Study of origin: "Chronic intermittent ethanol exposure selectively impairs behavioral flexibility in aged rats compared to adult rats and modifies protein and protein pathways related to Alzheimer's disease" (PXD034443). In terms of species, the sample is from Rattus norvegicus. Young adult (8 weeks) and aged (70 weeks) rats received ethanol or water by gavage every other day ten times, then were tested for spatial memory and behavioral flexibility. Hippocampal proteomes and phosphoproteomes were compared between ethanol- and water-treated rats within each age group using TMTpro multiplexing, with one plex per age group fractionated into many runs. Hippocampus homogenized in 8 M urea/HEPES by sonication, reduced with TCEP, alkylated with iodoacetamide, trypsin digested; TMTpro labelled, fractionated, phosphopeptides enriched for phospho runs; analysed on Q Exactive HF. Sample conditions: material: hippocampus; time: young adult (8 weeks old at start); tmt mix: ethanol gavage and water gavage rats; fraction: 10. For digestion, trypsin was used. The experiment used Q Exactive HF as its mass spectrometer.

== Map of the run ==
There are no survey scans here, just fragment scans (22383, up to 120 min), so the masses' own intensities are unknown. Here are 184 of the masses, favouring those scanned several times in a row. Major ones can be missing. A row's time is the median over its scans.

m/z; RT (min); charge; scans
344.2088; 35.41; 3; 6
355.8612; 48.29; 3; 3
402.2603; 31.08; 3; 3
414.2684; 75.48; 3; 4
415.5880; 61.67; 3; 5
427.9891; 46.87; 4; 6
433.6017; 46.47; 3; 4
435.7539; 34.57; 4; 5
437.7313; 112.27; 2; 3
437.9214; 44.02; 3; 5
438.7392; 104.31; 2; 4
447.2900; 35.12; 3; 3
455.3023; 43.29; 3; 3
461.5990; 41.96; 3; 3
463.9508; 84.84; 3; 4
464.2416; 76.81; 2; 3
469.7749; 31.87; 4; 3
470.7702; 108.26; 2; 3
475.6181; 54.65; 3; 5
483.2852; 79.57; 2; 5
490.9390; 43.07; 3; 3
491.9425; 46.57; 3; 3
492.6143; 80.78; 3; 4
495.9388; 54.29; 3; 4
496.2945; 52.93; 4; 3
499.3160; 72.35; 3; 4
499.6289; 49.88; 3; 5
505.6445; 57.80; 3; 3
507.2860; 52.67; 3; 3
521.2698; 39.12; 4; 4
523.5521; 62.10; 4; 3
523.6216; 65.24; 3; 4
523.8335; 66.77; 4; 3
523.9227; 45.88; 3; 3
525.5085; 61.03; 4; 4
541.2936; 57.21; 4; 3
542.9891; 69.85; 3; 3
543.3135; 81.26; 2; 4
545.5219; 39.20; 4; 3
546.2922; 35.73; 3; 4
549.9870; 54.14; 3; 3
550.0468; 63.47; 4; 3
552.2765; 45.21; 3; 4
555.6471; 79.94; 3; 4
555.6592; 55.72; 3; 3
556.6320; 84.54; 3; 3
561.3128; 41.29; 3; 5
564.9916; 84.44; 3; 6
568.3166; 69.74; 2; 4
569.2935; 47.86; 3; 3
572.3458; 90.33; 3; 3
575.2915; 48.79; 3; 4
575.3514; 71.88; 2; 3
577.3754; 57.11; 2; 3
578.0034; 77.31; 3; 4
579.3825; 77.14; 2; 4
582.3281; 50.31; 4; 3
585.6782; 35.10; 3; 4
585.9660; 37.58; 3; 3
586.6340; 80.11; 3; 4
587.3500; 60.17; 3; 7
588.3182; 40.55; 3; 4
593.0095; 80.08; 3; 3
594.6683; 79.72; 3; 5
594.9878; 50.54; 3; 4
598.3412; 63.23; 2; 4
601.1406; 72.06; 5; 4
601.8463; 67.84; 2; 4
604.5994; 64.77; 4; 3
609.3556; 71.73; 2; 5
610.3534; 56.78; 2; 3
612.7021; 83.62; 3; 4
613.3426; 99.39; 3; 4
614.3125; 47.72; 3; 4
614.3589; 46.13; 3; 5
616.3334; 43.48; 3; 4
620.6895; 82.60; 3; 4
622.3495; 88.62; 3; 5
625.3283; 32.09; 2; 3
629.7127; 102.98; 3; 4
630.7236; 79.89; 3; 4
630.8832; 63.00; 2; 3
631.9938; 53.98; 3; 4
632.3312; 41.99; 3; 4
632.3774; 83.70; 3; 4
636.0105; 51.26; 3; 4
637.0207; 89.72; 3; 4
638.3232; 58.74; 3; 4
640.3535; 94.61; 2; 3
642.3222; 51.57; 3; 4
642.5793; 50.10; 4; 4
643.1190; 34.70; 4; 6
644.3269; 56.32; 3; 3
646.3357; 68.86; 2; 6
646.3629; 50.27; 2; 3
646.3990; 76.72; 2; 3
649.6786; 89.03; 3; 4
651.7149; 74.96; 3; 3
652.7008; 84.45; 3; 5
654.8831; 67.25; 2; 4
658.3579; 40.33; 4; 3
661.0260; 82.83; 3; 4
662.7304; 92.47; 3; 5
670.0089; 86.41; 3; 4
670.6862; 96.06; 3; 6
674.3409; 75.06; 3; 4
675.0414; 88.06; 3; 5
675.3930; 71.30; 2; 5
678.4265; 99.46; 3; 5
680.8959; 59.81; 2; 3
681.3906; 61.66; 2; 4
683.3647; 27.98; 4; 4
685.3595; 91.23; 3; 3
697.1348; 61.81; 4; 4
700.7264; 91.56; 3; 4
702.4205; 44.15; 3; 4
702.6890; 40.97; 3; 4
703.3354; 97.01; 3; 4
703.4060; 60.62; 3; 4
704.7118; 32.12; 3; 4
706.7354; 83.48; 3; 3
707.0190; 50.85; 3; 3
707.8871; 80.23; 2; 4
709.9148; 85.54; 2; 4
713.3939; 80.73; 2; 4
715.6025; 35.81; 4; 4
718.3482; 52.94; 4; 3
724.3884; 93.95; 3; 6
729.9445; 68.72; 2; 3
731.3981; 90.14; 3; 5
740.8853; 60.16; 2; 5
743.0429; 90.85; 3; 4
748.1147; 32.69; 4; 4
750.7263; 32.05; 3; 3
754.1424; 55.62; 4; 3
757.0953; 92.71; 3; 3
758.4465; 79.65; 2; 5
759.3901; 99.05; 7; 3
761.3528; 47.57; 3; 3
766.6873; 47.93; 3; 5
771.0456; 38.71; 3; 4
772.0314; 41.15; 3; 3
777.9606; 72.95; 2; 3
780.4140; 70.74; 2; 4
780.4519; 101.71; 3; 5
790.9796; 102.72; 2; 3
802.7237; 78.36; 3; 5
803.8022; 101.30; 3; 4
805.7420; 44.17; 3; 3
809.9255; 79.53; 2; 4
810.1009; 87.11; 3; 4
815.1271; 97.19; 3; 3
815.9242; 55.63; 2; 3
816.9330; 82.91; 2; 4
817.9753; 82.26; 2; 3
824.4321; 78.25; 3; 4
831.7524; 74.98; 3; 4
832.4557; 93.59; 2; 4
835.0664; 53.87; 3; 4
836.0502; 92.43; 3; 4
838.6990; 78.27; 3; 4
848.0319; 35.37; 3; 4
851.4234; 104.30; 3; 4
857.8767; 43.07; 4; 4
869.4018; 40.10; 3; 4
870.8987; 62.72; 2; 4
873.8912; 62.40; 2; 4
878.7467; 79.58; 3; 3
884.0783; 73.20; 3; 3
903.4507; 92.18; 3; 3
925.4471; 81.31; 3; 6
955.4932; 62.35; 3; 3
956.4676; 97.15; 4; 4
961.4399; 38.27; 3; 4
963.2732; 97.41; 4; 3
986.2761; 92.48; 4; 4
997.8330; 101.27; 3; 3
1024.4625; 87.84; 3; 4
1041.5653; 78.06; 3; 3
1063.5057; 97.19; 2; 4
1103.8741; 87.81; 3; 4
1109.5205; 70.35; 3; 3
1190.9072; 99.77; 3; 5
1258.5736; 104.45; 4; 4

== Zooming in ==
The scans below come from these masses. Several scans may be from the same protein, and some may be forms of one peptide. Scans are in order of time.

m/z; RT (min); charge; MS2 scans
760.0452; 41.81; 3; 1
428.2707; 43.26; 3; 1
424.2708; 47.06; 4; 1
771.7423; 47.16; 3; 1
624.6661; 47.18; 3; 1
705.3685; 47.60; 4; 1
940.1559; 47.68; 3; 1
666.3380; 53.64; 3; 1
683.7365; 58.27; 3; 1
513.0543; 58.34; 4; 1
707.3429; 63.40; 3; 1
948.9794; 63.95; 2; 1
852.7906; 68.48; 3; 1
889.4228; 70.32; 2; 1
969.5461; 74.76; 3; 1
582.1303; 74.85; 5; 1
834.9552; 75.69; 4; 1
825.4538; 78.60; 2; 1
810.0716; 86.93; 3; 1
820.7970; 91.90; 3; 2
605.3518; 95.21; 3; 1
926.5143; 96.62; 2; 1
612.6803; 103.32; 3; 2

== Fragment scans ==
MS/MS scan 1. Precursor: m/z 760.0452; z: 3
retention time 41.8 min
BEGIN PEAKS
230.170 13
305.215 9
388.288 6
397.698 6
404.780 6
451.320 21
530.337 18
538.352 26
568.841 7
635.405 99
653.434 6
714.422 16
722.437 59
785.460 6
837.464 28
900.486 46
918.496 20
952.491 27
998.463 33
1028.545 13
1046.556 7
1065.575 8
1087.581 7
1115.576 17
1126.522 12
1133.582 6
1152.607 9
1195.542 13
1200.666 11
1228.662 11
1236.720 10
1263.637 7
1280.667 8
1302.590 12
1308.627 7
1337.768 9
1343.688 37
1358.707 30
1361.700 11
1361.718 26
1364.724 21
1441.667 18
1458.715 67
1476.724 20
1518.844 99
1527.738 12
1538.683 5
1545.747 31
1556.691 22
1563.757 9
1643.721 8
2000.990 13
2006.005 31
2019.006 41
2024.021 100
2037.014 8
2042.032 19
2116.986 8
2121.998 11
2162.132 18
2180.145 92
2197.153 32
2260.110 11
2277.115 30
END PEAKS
Sequence: (tmtpro)-RS(ph)PSADQSLDDSPSK(tmtpro) (0.80) or (tmtpro)-RSPS(ph)ADQSLDDSPSK(tmtpro) (0.10)
Same sequence; the site is what is uncertain.
Source protein: Potassium voltage-gated channel subfamily KQT member 2 (Kcnq2, O88943)
Fragment assignments, taking the likeliest candidate: 451.320 -> y_1; 538.352 -> y_2; 635.405 -> y_3; 722.437 -> y_4; 837.464 -> y_5; 952.491 -> y_6; 1065.575 -> y_7; 1152.607 -> y_8; 1280.667 -> y_9; 998.463 -> b_6; 1126.522 -> b_7; 1441.667 -> b_10; 1556.691 -> b_11; 1643.721 -> b_12; 1263.637 -> y_9-NH3; 530.337 -> b_2-H3PO4; 714.422 -> b_4-H3PO4; 397.698 -> b_4-H2O^2; 785.460 -> b_5-H3PO4; 900.486 -> b_6-H3PO4; 1028.545 -> b_7-H3PO4; 1115.576 -> b_8-H3PO4; 1195.542 -> b_8-H2O; 1228.662 -> b_9-H3PO4; 1308.627 -> b_9-H2O; 1343.688 -> b_10-H3PO4; 1458.715 -> b_11-H3PO4; 1538.683 -> b_11-H2O; 1545.747 -> b_12-H3PO4; 305.215 -> intact tag

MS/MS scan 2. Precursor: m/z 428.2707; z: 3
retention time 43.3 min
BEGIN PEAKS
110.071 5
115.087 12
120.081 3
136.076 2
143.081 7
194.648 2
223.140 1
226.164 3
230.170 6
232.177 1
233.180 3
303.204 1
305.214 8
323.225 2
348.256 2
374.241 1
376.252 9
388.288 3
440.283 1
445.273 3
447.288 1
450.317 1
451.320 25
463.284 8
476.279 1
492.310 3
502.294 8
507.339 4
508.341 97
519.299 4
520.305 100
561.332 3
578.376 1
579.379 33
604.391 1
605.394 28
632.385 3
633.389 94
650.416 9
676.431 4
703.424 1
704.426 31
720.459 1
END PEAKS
Sequence: (tmtpro)-ASGLAAGK(tmtpro) (0.99)
Source protein: Trifunctional purine biosynthetic protein adenosine-3 (Gart, A6JLG8)
Fragment assignments: 451.320 -> y_1; 226.164 -> y_1^2; 508.341 -> y_2; 579.379 -> y_3; 650.416 -> y_4; 376.252 -> b_1; 463.284 -> b_2; 520.305 -> b_3; 633.389 -> b_4; 704.426 -> b_5; 445.273 -> b_2-H2O; 502.294 -> b_3-H2O; 348.256 -> a_1; 492.310 -> a_3; 605.394 -> a_4; 676.431 -> a_5; 115.087 -> AA-CO internal; 143.081 -> AA internal; 305.214 -> intact tag

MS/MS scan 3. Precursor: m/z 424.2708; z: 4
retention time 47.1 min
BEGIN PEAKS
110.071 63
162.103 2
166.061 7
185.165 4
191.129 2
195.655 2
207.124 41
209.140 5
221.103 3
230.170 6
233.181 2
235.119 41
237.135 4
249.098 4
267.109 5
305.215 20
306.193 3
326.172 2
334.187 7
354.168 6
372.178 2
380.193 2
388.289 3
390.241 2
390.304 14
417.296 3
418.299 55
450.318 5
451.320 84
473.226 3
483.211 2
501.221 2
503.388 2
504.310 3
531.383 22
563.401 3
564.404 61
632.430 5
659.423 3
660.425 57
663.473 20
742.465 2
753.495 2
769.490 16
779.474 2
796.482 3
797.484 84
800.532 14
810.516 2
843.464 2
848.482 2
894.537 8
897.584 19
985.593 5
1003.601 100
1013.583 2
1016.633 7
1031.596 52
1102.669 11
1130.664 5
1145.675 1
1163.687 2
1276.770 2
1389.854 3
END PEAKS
Sequence: (tmtpro)-LIEHPHVLK(tmtpro) (0.99)
Source protein: Serine/threonine-protein kinase BRSK1 (Brsk1, B2DD29) (or a close relative)
Fragment assignments: 451.320 -> y_1; 564.404 -> y_2; 663.473 -> y_3; 800.532 -> y_4; 897.584 -> y_5; 1163.687 -> y_7; 1276.770 -> y_8; 418.299 -> b_1; 531.383 -> b_2; 660.425 -> b_3; 797.484 -> b_4; 894.537 -> b_5; 1031.596 -> b_6; 1130.664 -> b_7; 1145.675 -> y_7-H2O; 779.474 -> b_4-H2O; 390.241 -> b_4-H2O^2; 1013.583 -> b_6-H2O; 390.304 -> a_1; 503.388 -> a_2; 632.430 -> a_3; 769.490 -> a_4; 1003.601 -> a_6; 1102.669 -> a_7; 207.124 -> HP-CO internal; 209.140 -> HV-CO internal; 235.119 -> HP internal; 237.135 -> HV internal; 249.098 -> EH-H2O internal; 267.109 -> EH internal; 334.187 -> PHV internal; 372.178 -> HPH internal; 380.193 -> IEH internal; 501.221 -> EHPH internal; 110.071 -> immonium H; 305.215 -> intact tag

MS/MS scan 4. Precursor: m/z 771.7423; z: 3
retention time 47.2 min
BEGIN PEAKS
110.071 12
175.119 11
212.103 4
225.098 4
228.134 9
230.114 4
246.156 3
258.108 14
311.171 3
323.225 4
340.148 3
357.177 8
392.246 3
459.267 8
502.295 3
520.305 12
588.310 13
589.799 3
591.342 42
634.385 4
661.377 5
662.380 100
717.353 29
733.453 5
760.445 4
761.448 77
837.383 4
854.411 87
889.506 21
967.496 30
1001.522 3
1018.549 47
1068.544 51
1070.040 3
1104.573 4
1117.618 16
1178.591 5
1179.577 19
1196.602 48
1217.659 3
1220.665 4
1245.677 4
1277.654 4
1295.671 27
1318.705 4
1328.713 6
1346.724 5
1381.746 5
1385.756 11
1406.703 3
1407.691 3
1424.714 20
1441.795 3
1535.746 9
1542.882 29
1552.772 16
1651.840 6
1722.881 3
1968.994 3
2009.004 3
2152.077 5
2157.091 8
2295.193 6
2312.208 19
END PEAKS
Sequence: (tmtpro)-SQAAVQEVQTIHEENVAR (0.99)
Source protein: RNA polymerase II-associated protein 1 (Rpap1, Q3T1I9)
Fragment assignments: 175.119 -> y_1; 246.156 -> y_2; 459.267 -> y_4; 588.310 -> y_5; 717.353 -> y_6; 854.411 -> y_7; 967.496 -> y_8; 1068.544 -> y_9; 1196.602 -> y_10; 1295.671 -> y_11; 1424.714 -> y_12; 1552.772 -> y_13; 1651.840 -> y_14; 1722.881 -> y_15; 392.246 -> b_1; 520.305 -> b_2; 591.342 -> b_3; 662.380 -> b_4; 761.448 -> b_5; 889.506 -> b_6; 1018.549 -> b_7; 1117.618 -> b_8; 1245.677 -> b_9; 1346.724 -> b_10; 1968.994 -> b_15; 837.383 -> y_7-NH3; 1178.591 -> y_10-H2O; 1179.577 -> y_10-NH3; 589.799 -> y_10-H2O^2; 1277.654 -> y_11-H2O; 1406.703 -> y_12-H2O; 1407.691 -> y_12-NH3; 1535.746 -> y_13-NH3; 502.295 -> b_2-H2O; 1001.522 -> b_7-NH3; 1328.713 -> b_10-H2O; 1441.795 -> b_11-H2O; 634.385 -> a_4; 733.453 -> a_5; 212.103 -> QT-H2O internal; 228.134 -> VQ internal; 230.114 -> QT internal; 258.108 -> QE internal; 357.177 -> VQE internal; 110.071 -> immonium H

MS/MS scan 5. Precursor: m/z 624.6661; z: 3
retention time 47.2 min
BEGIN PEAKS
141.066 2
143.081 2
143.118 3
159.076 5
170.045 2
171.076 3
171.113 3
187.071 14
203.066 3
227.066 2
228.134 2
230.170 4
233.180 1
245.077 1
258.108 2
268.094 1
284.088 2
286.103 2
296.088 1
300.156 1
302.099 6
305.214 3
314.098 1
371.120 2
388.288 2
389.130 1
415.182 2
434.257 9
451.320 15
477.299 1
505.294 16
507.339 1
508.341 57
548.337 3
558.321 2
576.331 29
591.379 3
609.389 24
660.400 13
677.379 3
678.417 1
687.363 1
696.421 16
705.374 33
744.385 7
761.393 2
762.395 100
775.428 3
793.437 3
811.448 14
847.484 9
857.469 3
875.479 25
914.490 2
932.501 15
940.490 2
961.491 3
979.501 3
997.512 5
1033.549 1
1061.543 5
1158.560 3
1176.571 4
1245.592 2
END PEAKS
Sequence: (tmtpro)-EAAEGLGEDSTGK(tmtpro) (0.99)
Source protein: CRACD like (Cracdl, A0A8I6AQQ3)
Fragment assignments: 451.320 -> y_1; 508.341 -> y_2; 609.389 -> y_3; 696.421 -> y_4; 811.448 -> y_5; 940.490 -> y_6; 997.512 -> y_7; 434.257 -> b_1; 505.294 -> b_2; 576.331 -> b_3; 705.374 -> b_4; 762.395 -> b_5; 875.479 -> b_6; 932.501 -> b_7; 1061.543 -> b_8; 1176.571 -> b_9; 591.379 -> y_3-H2O; 678.417 -> y_4-H2O; 793.437 -> y_5-H2O; 979.501 -> y_7-H2O; 558.321 -> b_3-H2O; 687.363 -> b_4-H2O; 744.385 -> b_5-H2O; 857.469 -> b_6-H2O; 914.490 -> b_7-H2O; 1158.560 -> b_9-H2O; 1245.592 -> b_10-H2O; 477.299 -> a_2; 548.337 -> a_3; 677.379 -> a_4; 847.484 -> a_6; 1033.549 -> a_8; 141.066 -> TG-H2O internal; 143.081 -> AA internal; 143.118 -> GL-CO internal; 159.076 -> TG internal; 171.113 -> GL internal; 187.071 -> EG internal; 203.066 -> DS internal; 227.066 -> ED-H2O internal; 228.134 -> GLG internal; 245.077 -> ED internal; 258.108 -> AEG internal; 284.088 -> GED-H2O internal; 300.156 -> EGL internal; 302.099 -> GED internal; 389.130 -> GEDS internal; 415.182 -> LGED internal; 305.214 -> intact tag

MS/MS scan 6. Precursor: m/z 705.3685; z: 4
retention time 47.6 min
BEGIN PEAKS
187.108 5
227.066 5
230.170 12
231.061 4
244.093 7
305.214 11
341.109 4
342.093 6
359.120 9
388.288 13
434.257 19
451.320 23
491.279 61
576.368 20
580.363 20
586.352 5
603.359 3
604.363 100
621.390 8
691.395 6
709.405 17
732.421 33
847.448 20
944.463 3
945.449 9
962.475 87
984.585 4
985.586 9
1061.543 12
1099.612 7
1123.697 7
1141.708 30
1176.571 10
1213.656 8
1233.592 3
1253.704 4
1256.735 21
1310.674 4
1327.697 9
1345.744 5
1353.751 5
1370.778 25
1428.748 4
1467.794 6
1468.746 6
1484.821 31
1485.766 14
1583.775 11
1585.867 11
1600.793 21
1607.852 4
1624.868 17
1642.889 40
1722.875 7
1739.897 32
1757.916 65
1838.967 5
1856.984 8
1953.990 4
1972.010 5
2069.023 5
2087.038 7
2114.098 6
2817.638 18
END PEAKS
Sequence: (tmtpro)-EGLQDDVDGTNNDK(tmtpro)EEK(tmtpro) (0.99)
Source protein: Solute carrier organic anion transporter family member 1A5 (Slco1a5, O88397)
Fragment assignments: 451.320 -> y_1; 580.363 -> y_2; 709.405 -> y_3; 1141.708 -> y_4; 1256.735 -> y_5; 1370.778 -> y_6; 1484.821 -> y_7; 1585.867 -> y_8; 1642.889 -> y_9; 1757.916 -> y_10; 1856.984 -> y_11; 1972.010 -> y_12; 2087.038 -> y_13; 434.257 -> b_1; 491.279 -> b_2; 604.363 -> b_3; 732.421 -> b_4; 847.448 -> b_5; 962.475 -> b_6; 1061.543 -> b_7; 1176.571 -> b_8; 1233.592 -> b_9; 691.395 -> y_3-H2O; 1123.697 -> y_4-H2O; 1353.751 -> y_6-NH3; 1467.794 -> y_7-NH3; 1624.868 -> y_9-H2O; 1739.897 -> y_10-H2O; 1838.967 -> y_11-H2O; 1953.990 -> y_12-H2O; 2069.023 -> y_13-H2O; 586.352 -> b_3-H2O; 944.463 -> b_6-H2O; 945.449 -> b_6-NH3; 576.368 -> a_3; 231.061 -> DD internal; 244.093 -> QD internal; 359.120 -> QDD internal; 305.214 -> intact tag

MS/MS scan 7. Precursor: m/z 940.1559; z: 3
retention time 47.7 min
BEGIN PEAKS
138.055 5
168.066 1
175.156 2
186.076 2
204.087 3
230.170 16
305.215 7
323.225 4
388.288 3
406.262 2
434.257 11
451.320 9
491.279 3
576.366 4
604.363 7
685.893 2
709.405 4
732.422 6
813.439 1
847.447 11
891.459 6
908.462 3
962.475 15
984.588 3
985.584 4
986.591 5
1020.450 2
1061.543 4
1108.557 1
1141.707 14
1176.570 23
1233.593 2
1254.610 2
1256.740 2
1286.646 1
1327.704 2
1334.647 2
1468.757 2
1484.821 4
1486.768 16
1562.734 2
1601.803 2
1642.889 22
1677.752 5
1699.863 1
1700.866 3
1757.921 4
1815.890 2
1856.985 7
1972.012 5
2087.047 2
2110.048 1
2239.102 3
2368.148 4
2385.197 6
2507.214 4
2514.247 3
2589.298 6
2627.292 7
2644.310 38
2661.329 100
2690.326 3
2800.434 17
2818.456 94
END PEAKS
The same neutral mass as scan 6, in a different charge state and at about the same time. Recurring here: that scan's y_4, y_5, y_7, y_9, y_10, y_11, y_12 and y_13.
Sequence: (tmtpro)-EGLQDDVDGTNNDK(tmtpro)EEK(tmtpro) (0.99)
Source protein: Solute carrier organic anion transporter family member 1A5 (Slco1a5, O88397)
Fragment assignments: 451.320 -> y_1; 709.405 -> y_3; 1141.707 -> y_4; 1256.740 -> y_5; 685.893 -> y_6^2; 1484.821 -> y_7; 1642.889 -> y_9; 1757.921 -> y_10; 1856.985 -> y_11; 1972.012 -> y_12; 2087.047 -> y_13; 2385.197 -> y_16; 434.257 -> b_1; 491.279 -> b_2; 604.363 -> b_3; 732.422 -> b_4; 847.447 -> b_5; 962.475 -> b_6; 1061.543 -> b_7; 1176.570 -> b_8; 1233.593 -> b_9; 1334.647 -> b_10; 1562.734 -> b_12; 1677.752 -> b_13; 2110.048 -> b_14; 2239.102 -> b_15; 2368.148 -> b_16; 813.439 -> y_9-NH3^2; 406.262 -> a_1; 576.366 -> a_3; 2818.456 -> precursor; 305.215 -> intact tag

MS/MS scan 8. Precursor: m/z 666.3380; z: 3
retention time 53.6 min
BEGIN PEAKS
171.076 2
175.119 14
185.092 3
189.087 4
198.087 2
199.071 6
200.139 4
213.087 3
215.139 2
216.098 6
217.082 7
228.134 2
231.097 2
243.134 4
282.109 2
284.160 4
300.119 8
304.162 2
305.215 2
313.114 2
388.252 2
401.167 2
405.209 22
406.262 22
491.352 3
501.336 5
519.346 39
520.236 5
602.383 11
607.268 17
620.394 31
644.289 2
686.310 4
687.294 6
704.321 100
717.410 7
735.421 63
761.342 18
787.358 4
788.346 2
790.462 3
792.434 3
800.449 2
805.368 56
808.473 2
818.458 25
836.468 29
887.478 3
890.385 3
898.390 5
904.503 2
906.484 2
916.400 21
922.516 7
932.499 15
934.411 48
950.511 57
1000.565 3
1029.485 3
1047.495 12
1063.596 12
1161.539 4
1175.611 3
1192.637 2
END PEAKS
Sequence: (tmtpro)-TITDTNLETPSDTER (0.99)
Source protein: CRACD like (Cracdl, A0A8I6AQQ3)
Fragment assignments: 175.119 -> y_1; 304.162 -> y_2; 405.209 -> y_3; 520.236 -> y_4; 607.268 -> y_5; 704.321 -> y_6; 805.368 -> y_7; 934.411 -> y_8; 1047.495 -> y_9; 1161.539 -> y_10; 406.262 -> b_1; 519.346 -> b_2; 620.394 -> b_3; 735.421 -> b_4; 836.468 -> b_5; 950.511 -> b_6; 1063.596 -> b_7; 1192.637 -> b_8; 686.310 -> y_6-H2O; 687.294 -> y_6-NH3; 787.358 -> y_7-H2O; 788.346 -> y_7-NH3; 916.400 -> y_8-H2O; 1029.485 -> y_9-H2O; 501.336 -> b_2-H2O; 602.383 -> b_3-H2O; 717.410 -> b_4-H2O; 818.458 -> b_5-H2O; 932.499 -> b_6-H2O; 1175.611 -> b_8-NH3; 491.352 -> a_2; 808.473 -> a_5; 922.516 -> a_6; 185.092 -> PS internal; 189.087 -> TD-CO internal; 198.087 -> TN-H2O internal; 199.071 -> TD-H2O internal; 200.139 -> NL-CO internal; 213.087 -> ET-H2O internal; 215.139 -> IT internal; 216.098 -> TN internal; 217.082 -> TD internal; 228.134 -> NL internal; 231.097 -> ET internal; 243.134 -> LE internal; 282.109 -> PSD-H2O internal; 300.119 -> PSD internal; 401.167 -> TPSD internal; 305.215 -> intact tag

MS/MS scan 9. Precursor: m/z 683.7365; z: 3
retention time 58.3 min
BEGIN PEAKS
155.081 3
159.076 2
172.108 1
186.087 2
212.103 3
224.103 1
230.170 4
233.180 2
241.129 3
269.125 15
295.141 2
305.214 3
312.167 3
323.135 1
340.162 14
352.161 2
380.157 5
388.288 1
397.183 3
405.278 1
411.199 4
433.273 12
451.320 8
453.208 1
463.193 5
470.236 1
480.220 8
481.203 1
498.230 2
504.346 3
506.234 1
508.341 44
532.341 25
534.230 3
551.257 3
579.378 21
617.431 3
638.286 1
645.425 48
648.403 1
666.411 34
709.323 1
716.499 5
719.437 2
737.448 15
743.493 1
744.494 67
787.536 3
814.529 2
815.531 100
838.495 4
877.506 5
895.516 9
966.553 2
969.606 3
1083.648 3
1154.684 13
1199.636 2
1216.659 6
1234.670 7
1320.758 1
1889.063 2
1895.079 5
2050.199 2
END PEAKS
Sequence: (tmtpro)-QVLVAPGNAGTASAGK(tmtpro) (0.99)
Source protein: Trifunctional purine biosynthetic protein adenosine-3 (Gart, A6JLG8)
Fragment assignments: 451.320 -> y_1; 508.341 -> y_2; 579.378 -> y_3; 666.411 -> y_4; 737.448 -> y_5; 838.495 -> y_6; 895.516 -> y_7; 966.553 -> y_8; 1234.670 -> y_11; 433.273 -> b_1; 532.341 -> b_2; 645.425 -> b_3; 744.494 -> b_4; 815.531 -> b_5; 969.606 -> b_7; 1083.648 -> b_8; 1154.684 -> b_9; 648.403 -> y_4-H2O; 719.437 -> y_5-H2O; 877.506 -> y_7-H2O; 1216.659 -> y_11-H2O; 405.278 -> a_1; 504.346 -> a_2; 617.431 -> a_3; 716.499 -> a_4; 787.536 -> a_5; 155.081 -> PG internal; 159.076 -> GT internal; 186.087 -> NA internal; 269.125 -> PGN internal; 340.162 -> APGN internal; 397.183 -> PGNAG internal; 498.230 -> PGNAGT internal; 305.214 -> intact tag

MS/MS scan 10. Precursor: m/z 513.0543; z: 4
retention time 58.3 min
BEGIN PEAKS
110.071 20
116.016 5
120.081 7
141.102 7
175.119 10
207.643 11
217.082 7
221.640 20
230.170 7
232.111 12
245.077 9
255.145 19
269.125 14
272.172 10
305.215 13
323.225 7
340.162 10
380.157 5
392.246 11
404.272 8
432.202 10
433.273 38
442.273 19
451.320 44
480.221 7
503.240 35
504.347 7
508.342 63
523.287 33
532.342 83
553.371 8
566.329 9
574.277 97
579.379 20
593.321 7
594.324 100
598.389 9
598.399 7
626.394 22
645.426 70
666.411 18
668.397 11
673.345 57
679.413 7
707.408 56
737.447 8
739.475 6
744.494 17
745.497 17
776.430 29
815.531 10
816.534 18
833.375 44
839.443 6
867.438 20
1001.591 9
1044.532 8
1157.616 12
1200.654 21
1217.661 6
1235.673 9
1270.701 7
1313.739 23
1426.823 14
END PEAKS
Same neutral mass as scan 9, in a different charge state and at about the same time. Recurring here: that scan's b_3, b_4, b_5, y_1, y_2, y_3, y_4 and y_5.
Sequence: (tmtpro)-QVLVAPGNAGTASAGK(tmtpro) (0.99)
Source protein: Trifunctional purine biosynthetic protein adenosine-3 (Gart, A6JLG8)
Fragment assignments: 451.320 -> y_1; 508.342 -> y_2; 579.379 -> y_3; 666.411 -> y_4; 737.447 -> y_5; 433.273 -> b_1; 532.342 -> b_2; 645.426 -> b_3; 744.494 -> b_4; 815.531 -> b_5; 504.347 -> a_2; 269.125 -> PGN internal; 340.162 -> APGN internal; 305.215 -> intact tag

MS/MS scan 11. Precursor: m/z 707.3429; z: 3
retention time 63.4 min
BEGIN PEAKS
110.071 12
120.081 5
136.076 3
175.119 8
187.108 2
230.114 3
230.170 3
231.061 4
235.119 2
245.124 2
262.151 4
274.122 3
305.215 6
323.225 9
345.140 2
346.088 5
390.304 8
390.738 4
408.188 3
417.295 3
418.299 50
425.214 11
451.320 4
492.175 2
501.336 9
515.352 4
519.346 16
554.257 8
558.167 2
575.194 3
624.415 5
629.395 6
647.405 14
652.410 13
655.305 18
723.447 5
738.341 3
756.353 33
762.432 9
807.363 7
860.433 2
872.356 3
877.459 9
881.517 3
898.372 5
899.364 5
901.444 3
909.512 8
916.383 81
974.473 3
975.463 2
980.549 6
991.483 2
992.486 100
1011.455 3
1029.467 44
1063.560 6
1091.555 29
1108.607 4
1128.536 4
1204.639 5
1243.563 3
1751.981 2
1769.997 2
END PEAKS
Sequence: (tmtpro)-ITQDDDVIC(cam)TTEYSR (0.99)
Source protein: Laminin subunit alpha-5 (Lama5, F1MAN8)
Fragment assignments: 175.119 -> y_1; 262.151 -> y_2; 425.214 -> y_3; 554.257 -> y_4; 655.305 -> y_5; 756.353 -> y_6; 916.383 -> y_7; 1029.467 -> y_8; 1128.536 -> y_9; 1243.563 -> y_10; 418.299 -> b_1; 519.346 -> b_2; 647.405 -> b_3; 762.432 -> b_4; 877.459 -> b_5; 992.486 -> b_6; 1091.555 -> b_7; 1204.639 -> b_8; 245.124 -> y_2-NH3; 408.188 -> y_3-NH3; 738.341 -> y_6-H2O; 898.372 -> y_7-H2O; 899.364 -> y_7-NH3; 1011.455 -> y_8-H2O; 501.336 -> b_2-H2O; 629.395 -> b_3-H2O; 860.433 -> b_5-NH3; 974.473 -> b_6-H2O; 975.463 -> b_6-NH3; 390.304 -> a_1; 1063.560 -> a_7; 230.114 -> TQ internal; 231.061 -> DD internal; 274.122 -> IC(cam) internal; 345.140 -> TQD internal; 346.088 -> DDD internal; 492.175 -> C(cam)TTE internal; 136.076 -> immonium Y; 305.215 -> intact tag

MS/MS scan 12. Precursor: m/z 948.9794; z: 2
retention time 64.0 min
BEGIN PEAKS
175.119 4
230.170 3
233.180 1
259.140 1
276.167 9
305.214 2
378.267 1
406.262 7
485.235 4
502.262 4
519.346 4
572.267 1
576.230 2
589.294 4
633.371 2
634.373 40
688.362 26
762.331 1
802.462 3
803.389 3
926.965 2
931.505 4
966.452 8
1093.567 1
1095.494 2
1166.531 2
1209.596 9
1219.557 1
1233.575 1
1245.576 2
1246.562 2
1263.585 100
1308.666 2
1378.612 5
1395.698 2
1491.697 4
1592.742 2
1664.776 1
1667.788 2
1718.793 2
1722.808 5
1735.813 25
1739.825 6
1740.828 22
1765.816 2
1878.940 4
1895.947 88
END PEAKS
Sequence: (tmtpro)-TLDPAEYDVSPETR (0.99)
Source protein: NADH dehydrogenase [ubiquinone] 1 beta subcomplex subunit 4 (Ndufb4, A0A8I5ZPY8)
Fragment assignments: 175.119 -> y_1; 276.167 -> y_2; 502.262 -> y_4; 589.294 -> y_5; 688.362 -> y_6; 803.389 -> y_7; 966.452 -> y_8; 1095.494 -> y_9; 1166.531 -> y_10; 1263.585 -> y_11; 1378.612 -> y_12; 1491.697 -> y_13; 406.262 -> b_1; 519.346 -> b_2; 634.373 -> b_3; 802.462 -> b_5; 931.505 -> b_6; 1209.596 -> b_8; 1308.666 -> b_9; 1395.698 -> b_10; 259.140 -> y_2-NH3; 485.235 -> y_4-NH3; 572.267 -> y_5-NH3; 1245.576 -> y_11-H2O; 1246.562 -> y_11-NH3; 378.267 -> a_1; 576.230 -> PAEYD internal; 305.214 -> intact tag

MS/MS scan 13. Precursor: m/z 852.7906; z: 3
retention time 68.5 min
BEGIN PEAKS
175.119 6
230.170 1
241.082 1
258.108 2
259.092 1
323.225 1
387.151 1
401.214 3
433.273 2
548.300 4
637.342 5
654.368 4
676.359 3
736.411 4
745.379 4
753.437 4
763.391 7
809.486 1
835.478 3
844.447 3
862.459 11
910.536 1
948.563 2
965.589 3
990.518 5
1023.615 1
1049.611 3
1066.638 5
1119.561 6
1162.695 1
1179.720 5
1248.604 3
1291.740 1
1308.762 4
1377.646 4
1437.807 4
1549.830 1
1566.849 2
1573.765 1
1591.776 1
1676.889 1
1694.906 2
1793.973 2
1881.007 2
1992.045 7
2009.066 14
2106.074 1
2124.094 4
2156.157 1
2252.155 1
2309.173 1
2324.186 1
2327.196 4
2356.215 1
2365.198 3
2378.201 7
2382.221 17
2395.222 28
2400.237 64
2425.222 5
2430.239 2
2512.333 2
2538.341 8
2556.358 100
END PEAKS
Sequence: (tmtpro)-QDQSVQEEELTLVVPRPER (0.99)
Source protein: CRACD like (Cracdl, A0A8I6AQQ3)
Fragment assignments: 175.119 -> y_1; 401.214 -> y_3; 654.368 -> y_5; 753.437 -> y_6; 965.589 -> y_8; 1066.638 -> y_9; 1179.720 -> y_10; 1308.762 -> y_11; 1437.807 -> y_12; 1566.849 -> y_13; 1694.906 -> y_14; 1793.973 -> y_15; 1881.007 -> y_16; 2009.066 -> y_17; 2124.094 -> y_18; 433.273 -> b_1; 548.300 -> b_2; 676.359 -> b_3; 763.391 -> b_4; 862.459 -> b_5; 990.518 -> b_6; 1119.561 -> b_7; 1248.604 -> b_8; 1377.646 -> b_9; 1591.776 -> b_11; 2156.157 -> b_16; 637.342 -> y_5-NH3; 736.411 -> y_6-NH3; 835.478 -> y_7-NH3; 948.563 -> y_8-NH3; 1049.611 -> y_9-NH3; 1162.695 -> y_10-NH3; 1291.740 -> y_11-NH3; 1549.830 -> y_13-NH3; 1676.889 -> y_14-H2O; 1992.045 -> y_17-NH3; 2106.074 -> y_18-H2O; 745.379 -> b_4-H2O; 844.447 -> b_5-H2O; 1573.765 -> b_11-H2O; 2556.358 -> precursor; 241.082 -> EE-H2O internal; 258.108 -> QE internal; 259.092 -> EE internal; 387.151 -> QEE internal

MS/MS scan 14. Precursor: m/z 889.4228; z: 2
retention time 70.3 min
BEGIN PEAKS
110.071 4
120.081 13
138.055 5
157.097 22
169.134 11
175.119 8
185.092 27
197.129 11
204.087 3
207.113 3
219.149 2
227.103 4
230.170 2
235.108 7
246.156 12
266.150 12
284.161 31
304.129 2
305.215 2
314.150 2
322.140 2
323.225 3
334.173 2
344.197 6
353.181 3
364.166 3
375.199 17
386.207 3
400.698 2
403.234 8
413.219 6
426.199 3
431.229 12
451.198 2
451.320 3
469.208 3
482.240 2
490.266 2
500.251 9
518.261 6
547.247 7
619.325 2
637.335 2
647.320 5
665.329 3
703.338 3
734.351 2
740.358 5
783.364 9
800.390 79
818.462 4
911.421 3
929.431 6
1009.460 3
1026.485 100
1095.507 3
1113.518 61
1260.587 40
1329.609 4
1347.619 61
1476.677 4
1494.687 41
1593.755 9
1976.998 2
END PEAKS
Sequence: SPVFSFSPEPGVGDEAR (0.99)
Source protein: Serine/threonine-protein kinase BRSK1 (Brsk1, B2DD29)
Fragment assignments: 175.119 -> y_1; 246.156 -> y_2; 375.199 -> y_3; 547.247 -> y_5; 703.338 -> y_7; 800.390 -> y_8; 400.698 -> y_8^2; 929.431 -> y_9; 1026.485 -> y_10; 1113.518 -> y_11; 1260.587 -> y_12; 1347.619 -> y_13; 1494.687 -> y_14; 1593.755 -> y_15; 185.092 -> b_2; 284.161 -> b_3; 431.229 -> b_4; 518.261 -> b_5; 665.329 -> b_6; 783.364 -> y_8-NH3; 911.421 -> y_9-H2O; 1009.460 -> y_10-NH3; 1095.507 -> y_11-H2O; 1329.609 -> y_13-H2O; 1476.677 -> y_14-H2O; 266.150 -> b_3-H2O; 413.219 -> b_4-H2O; 500.251 -> b_5-H2O; 647.320 -> b_6-H2O; 734.351 -> b_7-H2O; 157.097 -> a_2; 403.234 -> a_4; 490.266 -> a_5; 637.335 -> a_6; 169.134 -> PV-CO internal; 197.129 -> PV internal; 207.113 -> FS-CO internal; 227.103 -> PE internal; 235.108 -> FS internal; 304.129 -> SFS-H2O internal; 322.140 -> SFS internal; 344.197 -> PVF internal; 426.199 -> PGVGD internal; 469.208 -> FSFS internal; 120.081 -> immonium F

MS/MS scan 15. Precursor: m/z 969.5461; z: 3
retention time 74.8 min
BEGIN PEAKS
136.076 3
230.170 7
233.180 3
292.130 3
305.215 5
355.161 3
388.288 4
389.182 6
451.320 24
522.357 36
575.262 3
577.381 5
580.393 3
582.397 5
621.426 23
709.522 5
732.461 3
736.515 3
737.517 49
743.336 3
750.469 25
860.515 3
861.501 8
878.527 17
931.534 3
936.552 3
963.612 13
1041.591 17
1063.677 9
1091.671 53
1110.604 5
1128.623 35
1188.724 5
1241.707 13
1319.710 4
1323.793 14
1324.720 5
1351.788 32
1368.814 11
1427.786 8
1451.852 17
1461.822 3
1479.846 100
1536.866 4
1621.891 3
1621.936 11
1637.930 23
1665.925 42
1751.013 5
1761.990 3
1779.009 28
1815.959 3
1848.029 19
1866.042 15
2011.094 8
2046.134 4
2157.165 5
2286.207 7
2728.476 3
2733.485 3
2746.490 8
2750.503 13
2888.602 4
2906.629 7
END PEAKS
Sequence: (tmtpro)-K(tmtpro)PEQPYQWLSYQEVAK(tmtpro) (0.99)
Source protein: Long-chain-fatty-acid--CoA ligase 6 (Acsl6, P33124)
Fragment assignments: 451.320 -> y_1; 522.357 -> y_2; 621.426 -> y_3; 750.469 -> y_4; 878.527 -> y_5; 1041.591 -> y_6; 1128.623 -> y_7; 1241.707 -> y_8; 1427.786 -> y_9; 1815.959 -> y_12; 737.517 -> b_1; 963.612 -> b_3; 1091.671 -> b_4; 1188.724 -> b_5; 1351.788 -> b_6; 1479.846 -> b_7; 1665.925 -> b_8; 1779.009 -> b_9; 1866.042 -> b_10; 2157.165 -> b_12; 2286.207 -> b_13; 732.461 -> y_4-H2O; 860.515 -> y_5-H2O; 861.501 -> y_5-NH3; 1110.604 -> y_7-H2O; 1461.822 -> b_7-H2O; 1761.990 -> b_9-NH3; 1848.029 -> b_10-H2O; 2011.094 -> b_11-H2O; 709.522 -> a_1; 1063.677 -> a_4; 1323.793 -> a_6; 1451.852 -> a_7; 1637.930 -> a_8; 1751.013 -> a_9; 2906.629 -> precursor; 292.130 -> YQ internal; 355.161 -> PEQ internal; 389.182 -> QPY internal; 575.262 -> PYQW internal; 743.336 -> PEQPYQ internal; 136.076 -> immonium Y; 305.215 -> intact tag

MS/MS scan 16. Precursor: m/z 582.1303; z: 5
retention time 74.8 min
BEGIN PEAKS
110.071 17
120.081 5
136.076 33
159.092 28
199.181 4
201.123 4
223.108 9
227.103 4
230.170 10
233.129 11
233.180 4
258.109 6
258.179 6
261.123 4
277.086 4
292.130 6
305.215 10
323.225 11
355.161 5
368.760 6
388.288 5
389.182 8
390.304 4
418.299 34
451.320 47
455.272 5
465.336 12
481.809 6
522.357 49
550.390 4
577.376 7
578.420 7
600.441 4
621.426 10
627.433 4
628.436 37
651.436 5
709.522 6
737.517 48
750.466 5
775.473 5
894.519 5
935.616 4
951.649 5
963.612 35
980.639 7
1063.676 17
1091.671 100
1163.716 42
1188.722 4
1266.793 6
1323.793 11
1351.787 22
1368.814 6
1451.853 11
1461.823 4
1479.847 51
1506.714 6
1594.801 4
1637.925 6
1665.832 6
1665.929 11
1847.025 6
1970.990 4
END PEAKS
Same neutral mass as scan 15, at another charge and at about the same time. Shared peaks include scan 15's b_5, b_6, b_7, b_8, y_1, y_2, y_3 and y_4.
Sequence: (tmtpro)-K(tmtpro)PEQPYQWLSYQEVAK(tmtpro) (0.99)
Source protein: Long-chain-fatty-acid--CoA ligase 6 (Acsl6, P33124)
Fragment assignments: 451.320 -> y_1; 522.357 -> y_2; 621.426 -> y_3; 750.466 -> y_4; 737.517 -> b_1; 963.612 -> b_3; 1091.671 -> b_4; 1188.722 -> b_5; 1351.787 -> b_6; 1479.847 -> b_7; 1665.929 -> b_8; 1461.823 -> b_7-H2O; 709.522 -> a_1; 935.616 -> a_3; 1063.676 -> a_4; 1323.793 -> a_6; 1451.853 -> a_7; 1637.925 -> a_8; 201.123 -> LS internal; 227.103 -> PE internal; 233.129 -> PY-CO internal; 258.109 -> EQ internal; 261.123 -> PY internal; 292.130 -> YQ internal; 355.161 -> PEQ internal; 389.182 -> QPY internal; 136.076 -> immonium Y; 159.092 -> immonium W; 305.215 -> intact tag

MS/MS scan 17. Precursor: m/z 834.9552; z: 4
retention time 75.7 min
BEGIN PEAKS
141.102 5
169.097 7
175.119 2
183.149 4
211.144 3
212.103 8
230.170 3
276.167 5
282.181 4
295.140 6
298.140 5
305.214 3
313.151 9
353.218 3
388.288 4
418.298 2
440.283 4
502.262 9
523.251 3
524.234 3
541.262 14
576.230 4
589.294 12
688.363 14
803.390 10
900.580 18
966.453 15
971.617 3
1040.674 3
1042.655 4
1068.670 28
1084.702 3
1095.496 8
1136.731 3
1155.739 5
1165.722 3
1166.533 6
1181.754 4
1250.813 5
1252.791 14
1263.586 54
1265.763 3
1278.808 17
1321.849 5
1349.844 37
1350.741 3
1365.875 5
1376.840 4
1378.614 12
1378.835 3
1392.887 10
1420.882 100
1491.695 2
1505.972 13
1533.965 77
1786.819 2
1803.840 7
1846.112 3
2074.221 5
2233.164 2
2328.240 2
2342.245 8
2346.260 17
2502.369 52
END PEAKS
Compared with scan 12, this peptide measures about 1439.85 Da heavier. Shared peaks include scan 12's y_6, y_7, y_8, y_9, y_10, y_11, y_12 and y_13. Shifted by that mass: that scan's b_1 to 1846.112 (b_12 here), b_3 to 2074.221 (b_14 here).
Sequence: (tmtpro)-YK(tmtpro)PAPLAALPNTLDPAEYDVSPETR (0.99)
Source protein: NADH dehydrogenase [ubiquinone] 1 beta subcomplex subunit 4 (Ndufb4, A0A8I5ZPY8)
Fragment assignments: 175.119 -> y_1; 276.167 -> y_2; 502.262 -> y_4; 589.294 -> y_5; 688.363 -> y_6; 803.390 -> y_7; 966.453 -> y_8; 1095.496 -> y_9; 1166.533 -> y_10; 1263.586 -> y_11; 1378.614 -> y_12; 1491.695 -> y_13; 1803.840 -> y_16; 900.580 -> b_2; 1068.670 -> b_4; 1165.722 -> b_5; 1278.808 -> b_6; 1349.844 -> b_7; 1420.882 -> b_8; 1533.965 -> b_9; 1846.112 -> b_12; 2074.221 -> b_14; 1786.819 -> y_16-NH3; 440.283 -> a_1; 1040.674 -> a_4; 1250.813 -> a_6; 1321.849 -> a_7; 1392.887 -> a_8; 1505.972 -> a_9; 141.102 -> PA-CO internal; 169.097 -> PA internal; 183.149 -> PL-CO internal; 211.144 -> PL internal; 212.103 -> PN internal; 282.181 -> APL internal; 295.140 -> PNT-H2O internal; 298.140 -> PAE internal; 313.151 -> PNT internal; 353.218 -> APLA internal; 541.262 -> PNTLD internal; 576.230 -> PAEYD internal; 305.214 -> intact tag

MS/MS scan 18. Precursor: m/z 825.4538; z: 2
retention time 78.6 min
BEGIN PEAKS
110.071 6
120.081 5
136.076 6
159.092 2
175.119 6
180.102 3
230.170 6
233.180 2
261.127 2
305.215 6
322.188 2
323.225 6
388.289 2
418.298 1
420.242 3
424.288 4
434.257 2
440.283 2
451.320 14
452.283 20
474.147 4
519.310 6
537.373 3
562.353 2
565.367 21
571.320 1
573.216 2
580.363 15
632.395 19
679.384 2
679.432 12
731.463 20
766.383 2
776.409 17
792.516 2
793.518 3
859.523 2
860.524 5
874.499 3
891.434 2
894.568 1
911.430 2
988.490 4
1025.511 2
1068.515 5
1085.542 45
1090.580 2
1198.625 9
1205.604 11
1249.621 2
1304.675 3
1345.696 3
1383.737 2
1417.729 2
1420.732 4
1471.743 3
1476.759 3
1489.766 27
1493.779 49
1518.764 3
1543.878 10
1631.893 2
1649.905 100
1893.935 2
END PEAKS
Sequence: (tmtpro)-FIPPDC(cam)QSLLR (0.99)
Source protein: Serine/threonine-protein kinase BRSK1 (Brsk1, B2DD29) (or a close relative)
Fragment assignments: 175.119 -> y_1; 776.409 -> y_6; 891.434 -> y_7; 988.490 -> y_8; 1085.542 -> y_9; 1198.625 -> y_10; 452.283 -> b_1; 565.367 -> b_2; 874.499 -> b_5; 1249.621 -> b_8; 1068.515 -> y_9-NH3; 424.288 -> a_1; 537.373 -> a_2; 1649.905 -> precursor; 120.081 -> immonium F; 305.215 -> intact tag

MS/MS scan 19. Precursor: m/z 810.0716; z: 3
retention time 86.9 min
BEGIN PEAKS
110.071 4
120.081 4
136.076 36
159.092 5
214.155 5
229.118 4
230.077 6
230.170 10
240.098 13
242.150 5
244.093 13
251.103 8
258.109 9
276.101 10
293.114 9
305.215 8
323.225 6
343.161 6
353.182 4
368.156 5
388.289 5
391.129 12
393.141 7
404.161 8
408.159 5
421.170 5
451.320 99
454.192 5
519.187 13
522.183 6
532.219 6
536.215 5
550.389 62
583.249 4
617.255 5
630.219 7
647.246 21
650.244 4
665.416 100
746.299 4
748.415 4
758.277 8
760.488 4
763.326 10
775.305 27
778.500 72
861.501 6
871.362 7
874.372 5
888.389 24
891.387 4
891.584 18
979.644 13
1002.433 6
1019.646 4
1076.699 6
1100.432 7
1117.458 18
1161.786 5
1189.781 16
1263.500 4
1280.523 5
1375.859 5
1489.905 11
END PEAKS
Sequence: DQM(ox)QQQLNDYEQLLDVK(tmtpro) (0.99)
Source protein: Lamin-B1 (Lmnb1, P70615)
Fragment assignments: 451.320 -> y_1; 550.389 -> y_2; 665.416 -> y_3; 778.500 -> y_4; 891.584 -> y_5; 1019.646 -> y_6; 244.093 -> b_2; 391.129 -> b_3; 519.187 -> b_4; 647.246 -> b_5; 775.305 -> b_6; 888.389 -> b_7; 1002.433 -> b_8; 1117.458 -> b_9; 1280.523 -> b_10; 760.488 -> y_4-H2O; 583.249 -> b_5-CH4SO; 630.219 -> b_5-NH3; 758.277 -> b_6-NH3; 871.362 -> b_7-NH3; 1100.432 -> b_9-NH3; 1263.500 -> b_10-NH3; 214.155 -> QL-CO internal; 229.118 -> LD internal; 230.077 -> ND internal; 240.098 -> EQ-H2O internal; 242.150 -> QL internal; 258.109 -> EQ internal; 276.101 -> QM(ox) internal; 293.114 -> YE internal; 343.161 -> LND internal; 393.141 -> NDY internal; 404.161 -> QM(ox)Q internal; 421.170 -> YEQ internal; 522.183 -> NDYE internal; 532.219 -> QM(ox)QQ internal; 136.076 -> immonium Y; 305.215 -> intact tag

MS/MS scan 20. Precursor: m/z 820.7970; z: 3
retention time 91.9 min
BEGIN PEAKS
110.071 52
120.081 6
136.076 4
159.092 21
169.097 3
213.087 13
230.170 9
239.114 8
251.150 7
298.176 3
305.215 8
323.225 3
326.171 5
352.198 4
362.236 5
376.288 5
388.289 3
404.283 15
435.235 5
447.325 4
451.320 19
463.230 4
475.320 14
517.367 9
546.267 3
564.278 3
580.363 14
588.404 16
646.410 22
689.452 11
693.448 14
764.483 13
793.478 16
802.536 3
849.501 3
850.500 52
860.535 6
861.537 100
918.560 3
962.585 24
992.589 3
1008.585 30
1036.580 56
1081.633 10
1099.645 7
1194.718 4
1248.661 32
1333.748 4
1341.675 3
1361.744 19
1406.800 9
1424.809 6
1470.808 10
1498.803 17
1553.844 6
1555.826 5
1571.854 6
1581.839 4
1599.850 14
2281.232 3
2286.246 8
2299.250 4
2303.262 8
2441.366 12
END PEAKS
Sequence: (tmtpro)-VLEFGWPDLHTPALEK(tmtpro) (0.99)
Source protein: Tensin 1 (Tns1, A0A8I6A656)
Fragment assignments: 451.320 -> y_1; 580.363 -> y_2; 693.448 -> y_3; 764.483 -> y_4; 861.537 -> y_5; 962.585 -> y_6; 1099.645 -> y_7; 1424.809 -> y_10; 404.283 -> b_1; 517.367 -> b_2; 646.410 -> b_3; 793.478 -> b_4; 850.500 -> b_5; 1036.580 -> b_6; 1248.661 -> b_8; 1361.744 -> b_9; 1498.803 -> b_10; 1599.850 -> b_11; 1081.633 -> y_7-H2O; 1194.718 -> y_8-H2O; 1406.800 -> y_10-H2O; 1581.839 -> b_11-H2O; 376.288 -> a_1; 1008.585 -> a_6; 1333.748 -> a_9; 1470.808 -> a_10; 1571.854 -> a_11; 169.097 -> PA internal; 213.087 -> PD internal; 239.114 -> HT internal; 251.150 -> LH internal; 326.171 -> PDL internal; 352.198 -> LHT internal; 463.230 -> PDLH internal; 564.278 -> PDLHT internal; 110.071 -> immonium H; 120.081 -> immonium F; 159.092 -> immonium W; 305.215 -> intact tag

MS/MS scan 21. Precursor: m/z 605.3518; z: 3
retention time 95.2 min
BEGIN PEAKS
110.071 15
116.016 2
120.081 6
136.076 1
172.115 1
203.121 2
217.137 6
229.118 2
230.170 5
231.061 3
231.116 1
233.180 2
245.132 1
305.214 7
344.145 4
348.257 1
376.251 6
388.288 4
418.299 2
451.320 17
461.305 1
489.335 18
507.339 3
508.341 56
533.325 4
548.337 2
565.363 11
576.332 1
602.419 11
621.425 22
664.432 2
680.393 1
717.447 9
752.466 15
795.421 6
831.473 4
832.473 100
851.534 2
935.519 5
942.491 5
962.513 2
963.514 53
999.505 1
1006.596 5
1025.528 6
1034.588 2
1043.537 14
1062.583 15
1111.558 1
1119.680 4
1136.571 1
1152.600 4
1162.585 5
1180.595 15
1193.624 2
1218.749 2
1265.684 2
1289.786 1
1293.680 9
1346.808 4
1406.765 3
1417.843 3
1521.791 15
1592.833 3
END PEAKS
Sequence: (tmtpro)-AILDDMVMLGK(tmtpro) (0.99)
Source protein: Long-chain-fatty-acid--CoA ligase 6 (Acsl6, P33124)
Fragment assignments: 451.320 -> y_1; 508.341 -> y_2; 621.425 -> y_3; 752.466 -> y_4; 851.534 -> y_5; 376.251 -> b_1; 489.335 -> b_2; 602.419 -> b_3; 717.447 -> b_4; 832.473 -> b_5; 963.514 -> b_6; 1062.583 -> b_7; 1193.624 -> b_8; 348.257 -> a_1; 935.519 -> a_6; 1034.588 -> a_7; 203.121 -> MV-CO internal; 217.137 -> ML-CO internal; 229.118 -> LD internal; 231.061 -> DD internal; 231.116 -> MV internal; 245.132 -> ML internal; 344.145 -> LDD internal; 305.214 -> intact tag

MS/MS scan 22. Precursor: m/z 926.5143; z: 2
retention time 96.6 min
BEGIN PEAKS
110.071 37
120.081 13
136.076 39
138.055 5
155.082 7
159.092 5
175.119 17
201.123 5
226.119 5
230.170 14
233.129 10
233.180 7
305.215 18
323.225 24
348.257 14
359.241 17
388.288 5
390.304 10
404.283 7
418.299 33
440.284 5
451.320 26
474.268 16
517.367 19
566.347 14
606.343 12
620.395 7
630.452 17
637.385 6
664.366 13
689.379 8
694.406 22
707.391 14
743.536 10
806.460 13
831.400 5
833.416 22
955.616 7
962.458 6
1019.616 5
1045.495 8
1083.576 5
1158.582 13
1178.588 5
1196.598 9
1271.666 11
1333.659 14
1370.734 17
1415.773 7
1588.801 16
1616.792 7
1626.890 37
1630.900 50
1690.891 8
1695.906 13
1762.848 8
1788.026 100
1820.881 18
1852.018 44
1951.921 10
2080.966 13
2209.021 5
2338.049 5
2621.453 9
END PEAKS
Sequence: (tmtpro)-LVILM(ox)EPFDDALR (0.99)
Source protein: Long-chain-fatty-acid--CoA ligase 6 (Acsl6, P33124)
Fragment assignments: 175.119 -> y_1; 359.241 -> y_3; 474.268 -> y_4; 833.416 -> y_7; 962.458 -> y_8; 418.299 -> b_1; 517.367 -> b_2; 630.452 -> b_3; 743.536 -> b_4; 1019.616 -> b_6; 1045.495 -> y_9-CH4SO; 1158.582 -> y_10-CH4SO; 1271.666 -> y_11-CH4SO; 1370.734 -> y_12-CH4SO; 955.616 -> b_6-CH4SO; 390.304 -> a_1; 1852.018 -> precursor; 120.081 -> immonium F; 305.215 -> intact tag

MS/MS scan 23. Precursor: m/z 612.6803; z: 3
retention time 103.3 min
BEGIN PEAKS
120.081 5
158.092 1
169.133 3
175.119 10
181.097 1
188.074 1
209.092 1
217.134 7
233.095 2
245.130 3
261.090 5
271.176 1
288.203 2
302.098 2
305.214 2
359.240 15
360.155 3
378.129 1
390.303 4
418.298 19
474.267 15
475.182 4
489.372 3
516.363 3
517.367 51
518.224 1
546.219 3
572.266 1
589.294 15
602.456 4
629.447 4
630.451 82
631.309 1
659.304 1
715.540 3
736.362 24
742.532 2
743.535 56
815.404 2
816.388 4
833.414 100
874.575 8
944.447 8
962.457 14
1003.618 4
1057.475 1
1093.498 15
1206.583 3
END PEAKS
Against scan 22, this peptide measures about 15.99 Da lighter. Shared peaks include that scan's b_2, b_3, b_4, y_1, y_3, y_4, y_7 and y_8. Shifted by that mass: scan 22's b_6 to 1003.618.
Sequence: (tmtpro)-LVILMEPFDDALR (0.99)
Source protein: Long-chain-fatty-acid--CoA ligase 6 (Acsl6, P33124)
Fragment assignments: 175.119 -> y_1; 288.203 -> y_2; 359.240 -> y_3; 474.267 -> y_4; 589.294 -> y_5; 736.362 -> y_6; 833.414 -> y_7; 962.457 -> y_8; 1093.498 -> y_9; 1206.583 -> y_10; 418.298 -> b_1; 517.367 -> b_2; 630.451 -> b_3; 743.535 -> b_4; 874.575 -> b_5; 1003.618 -> b_6; 158.092 -> y_1-NH3; 271.176 -> y_2-NH3; 572.266 -> y_5-NH3; 815.404 -> y_7-H2O; 816.388 -> y_7-NH3; 944.447 -> y_8-H2O; 390.303 -> a_1; 489.372 -> a_2; 602.456 -> a_3; 715.540 -> a_4; 233.095 -> ME-CO internal; 245.130 -> LM internal; 261.090 -> ME internal; 302.098 -> DDA internal; 360.155 -> PFD internal; 378.129 -> FDD internal; 475.182 -> PFDD internal; 546.219 -> PFDDA internal; 659.304 -> PFDDAL internal; 120.081 -> immonium F; 305.214 -> intact tag

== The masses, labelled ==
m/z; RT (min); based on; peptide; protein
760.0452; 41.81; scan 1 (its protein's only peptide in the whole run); (tmtpro)-RS(ph)PSADQSLDDSPSK(tmtpro) (site uncertain); Kcnq2 (rests on one peptide)
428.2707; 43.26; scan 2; (tmtpro)-ASGLAAGK(tmtpro); Gart
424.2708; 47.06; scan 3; (tmtpro)-LIEHPHVLK(tmtpro); Brsk1 (or a close relative)
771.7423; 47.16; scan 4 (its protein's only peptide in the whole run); (tmtpro)-SQAAVQEVQTIHEENVAR; Rpap1 (rests on one peptide)
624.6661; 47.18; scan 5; (tmtpro)-EAAEGLGEDSTGK(tmtpro); Cracdl
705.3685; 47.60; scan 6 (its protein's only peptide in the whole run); (tmtpro)-EGLQDDVDGTNNDK(tmtpro)EEK(tmtpro); Slco1a5 (rests on one peptide)
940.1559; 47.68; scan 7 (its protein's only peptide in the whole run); (tmtpro)-EGLQDDVDGTNNDK(tmtpro)EEK(tmtpro); Slco1a5 (rests on one peptide)
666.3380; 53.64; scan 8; (tmtpro)-TITDTNLETPSDTER; Cracdl
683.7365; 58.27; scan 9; (tmtpro)-QVLVAPGNAGTASAGK(tmtpro); Gart
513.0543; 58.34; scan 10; (tmtpro)-QVLVAPGNAGTASAGK(tmtpro); Gart
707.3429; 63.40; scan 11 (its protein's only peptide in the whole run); (tmtpro)-ITQDDDVIC(cam)TTEYSR; Lama5 (rests on one peptide)
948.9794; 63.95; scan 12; (tmtpro)-TLDPAEYDVSPETR; Ndufb4
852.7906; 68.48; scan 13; (tmtpro)-QDQSVQEEELTLVVPRPER; Cracdl
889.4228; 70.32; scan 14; SPVFSFSPEPGVGDEAR; Brsk1
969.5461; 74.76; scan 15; (tmtpro)-K(tmtpro)PEQPYQWLSYQEVAK(tmtpro); Acsl6
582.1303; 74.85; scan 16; (tmtpro)-K(tmtpro)PEQPYQWLSYQEVAK(tmtpro); Acsl6
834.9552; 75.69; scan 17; (tmtpro)-YK(tmtpro)PAPLAALPNTLDPAEYDVSPETR; Ndufb4
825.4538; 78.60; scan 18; (tmtpro)-FIPPDC(cam)QSLLR; Brsk1 (or a close relative)
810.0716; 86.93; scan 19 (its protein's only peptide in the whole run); DQM(ox)QQQLNDYEQLLDVK(tmtpro); Lmnb1 (rests on one peptide)
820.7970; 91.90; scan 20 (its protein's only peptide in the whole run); (tmtpro)-VLEFGWPDLHTPALEK(tmtpro); Tns1 (rests on one peptide)
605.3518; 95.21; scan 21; (tmtpro)-AILDDMVMLGK(tmtpro); Acsl6
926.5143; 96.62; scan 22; (tmtpro)-LVILM(ox)EPFDDALR; Acsl6
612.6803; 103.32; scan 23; (tmtpro)-LVILMEPFDDALR; Acsl6

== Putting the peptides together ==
- Scans 2, 9 and 10: 2 peptides of Trifunctional purine biosynthetic protein adenosine-3 (Gart, A6JLG8). These scans cover residues 29-44 and 149-156 of its 1010 residues.
- Scans 3, 14 and 18: 3 peptides of Serine/threonine-protein kinase BRSK1 (Brsk1, B2DD29). These scans cover residues 87-95, 253-263 and 450-466 of its 778 residues. 2 of the peptides could also come from a close relative.
- Scans 5, 8 and 13: 3 peptides of CRACD like (Cracdl, A0A8I6AQQ3). These scans cover residues 41-53 and 650-683 of its 1160 residues.
- Scans 12 and 17: 2 peptides of NADH dehydrogenase [ubiquinone] 1 beta subcomplex subunit 4 (Ndufb4, A0A8I5ZPY8). These scans cover residues 6-30 of its 163 residues.
- Scans 15, 16, 21, 22 and 23: 3 peptides of Long-chain-fatty-acid--CoA ligase 6 (Acsl6, P33124). These scans cover residues 113-128, 223-235 and 633-643 of its 697 residues.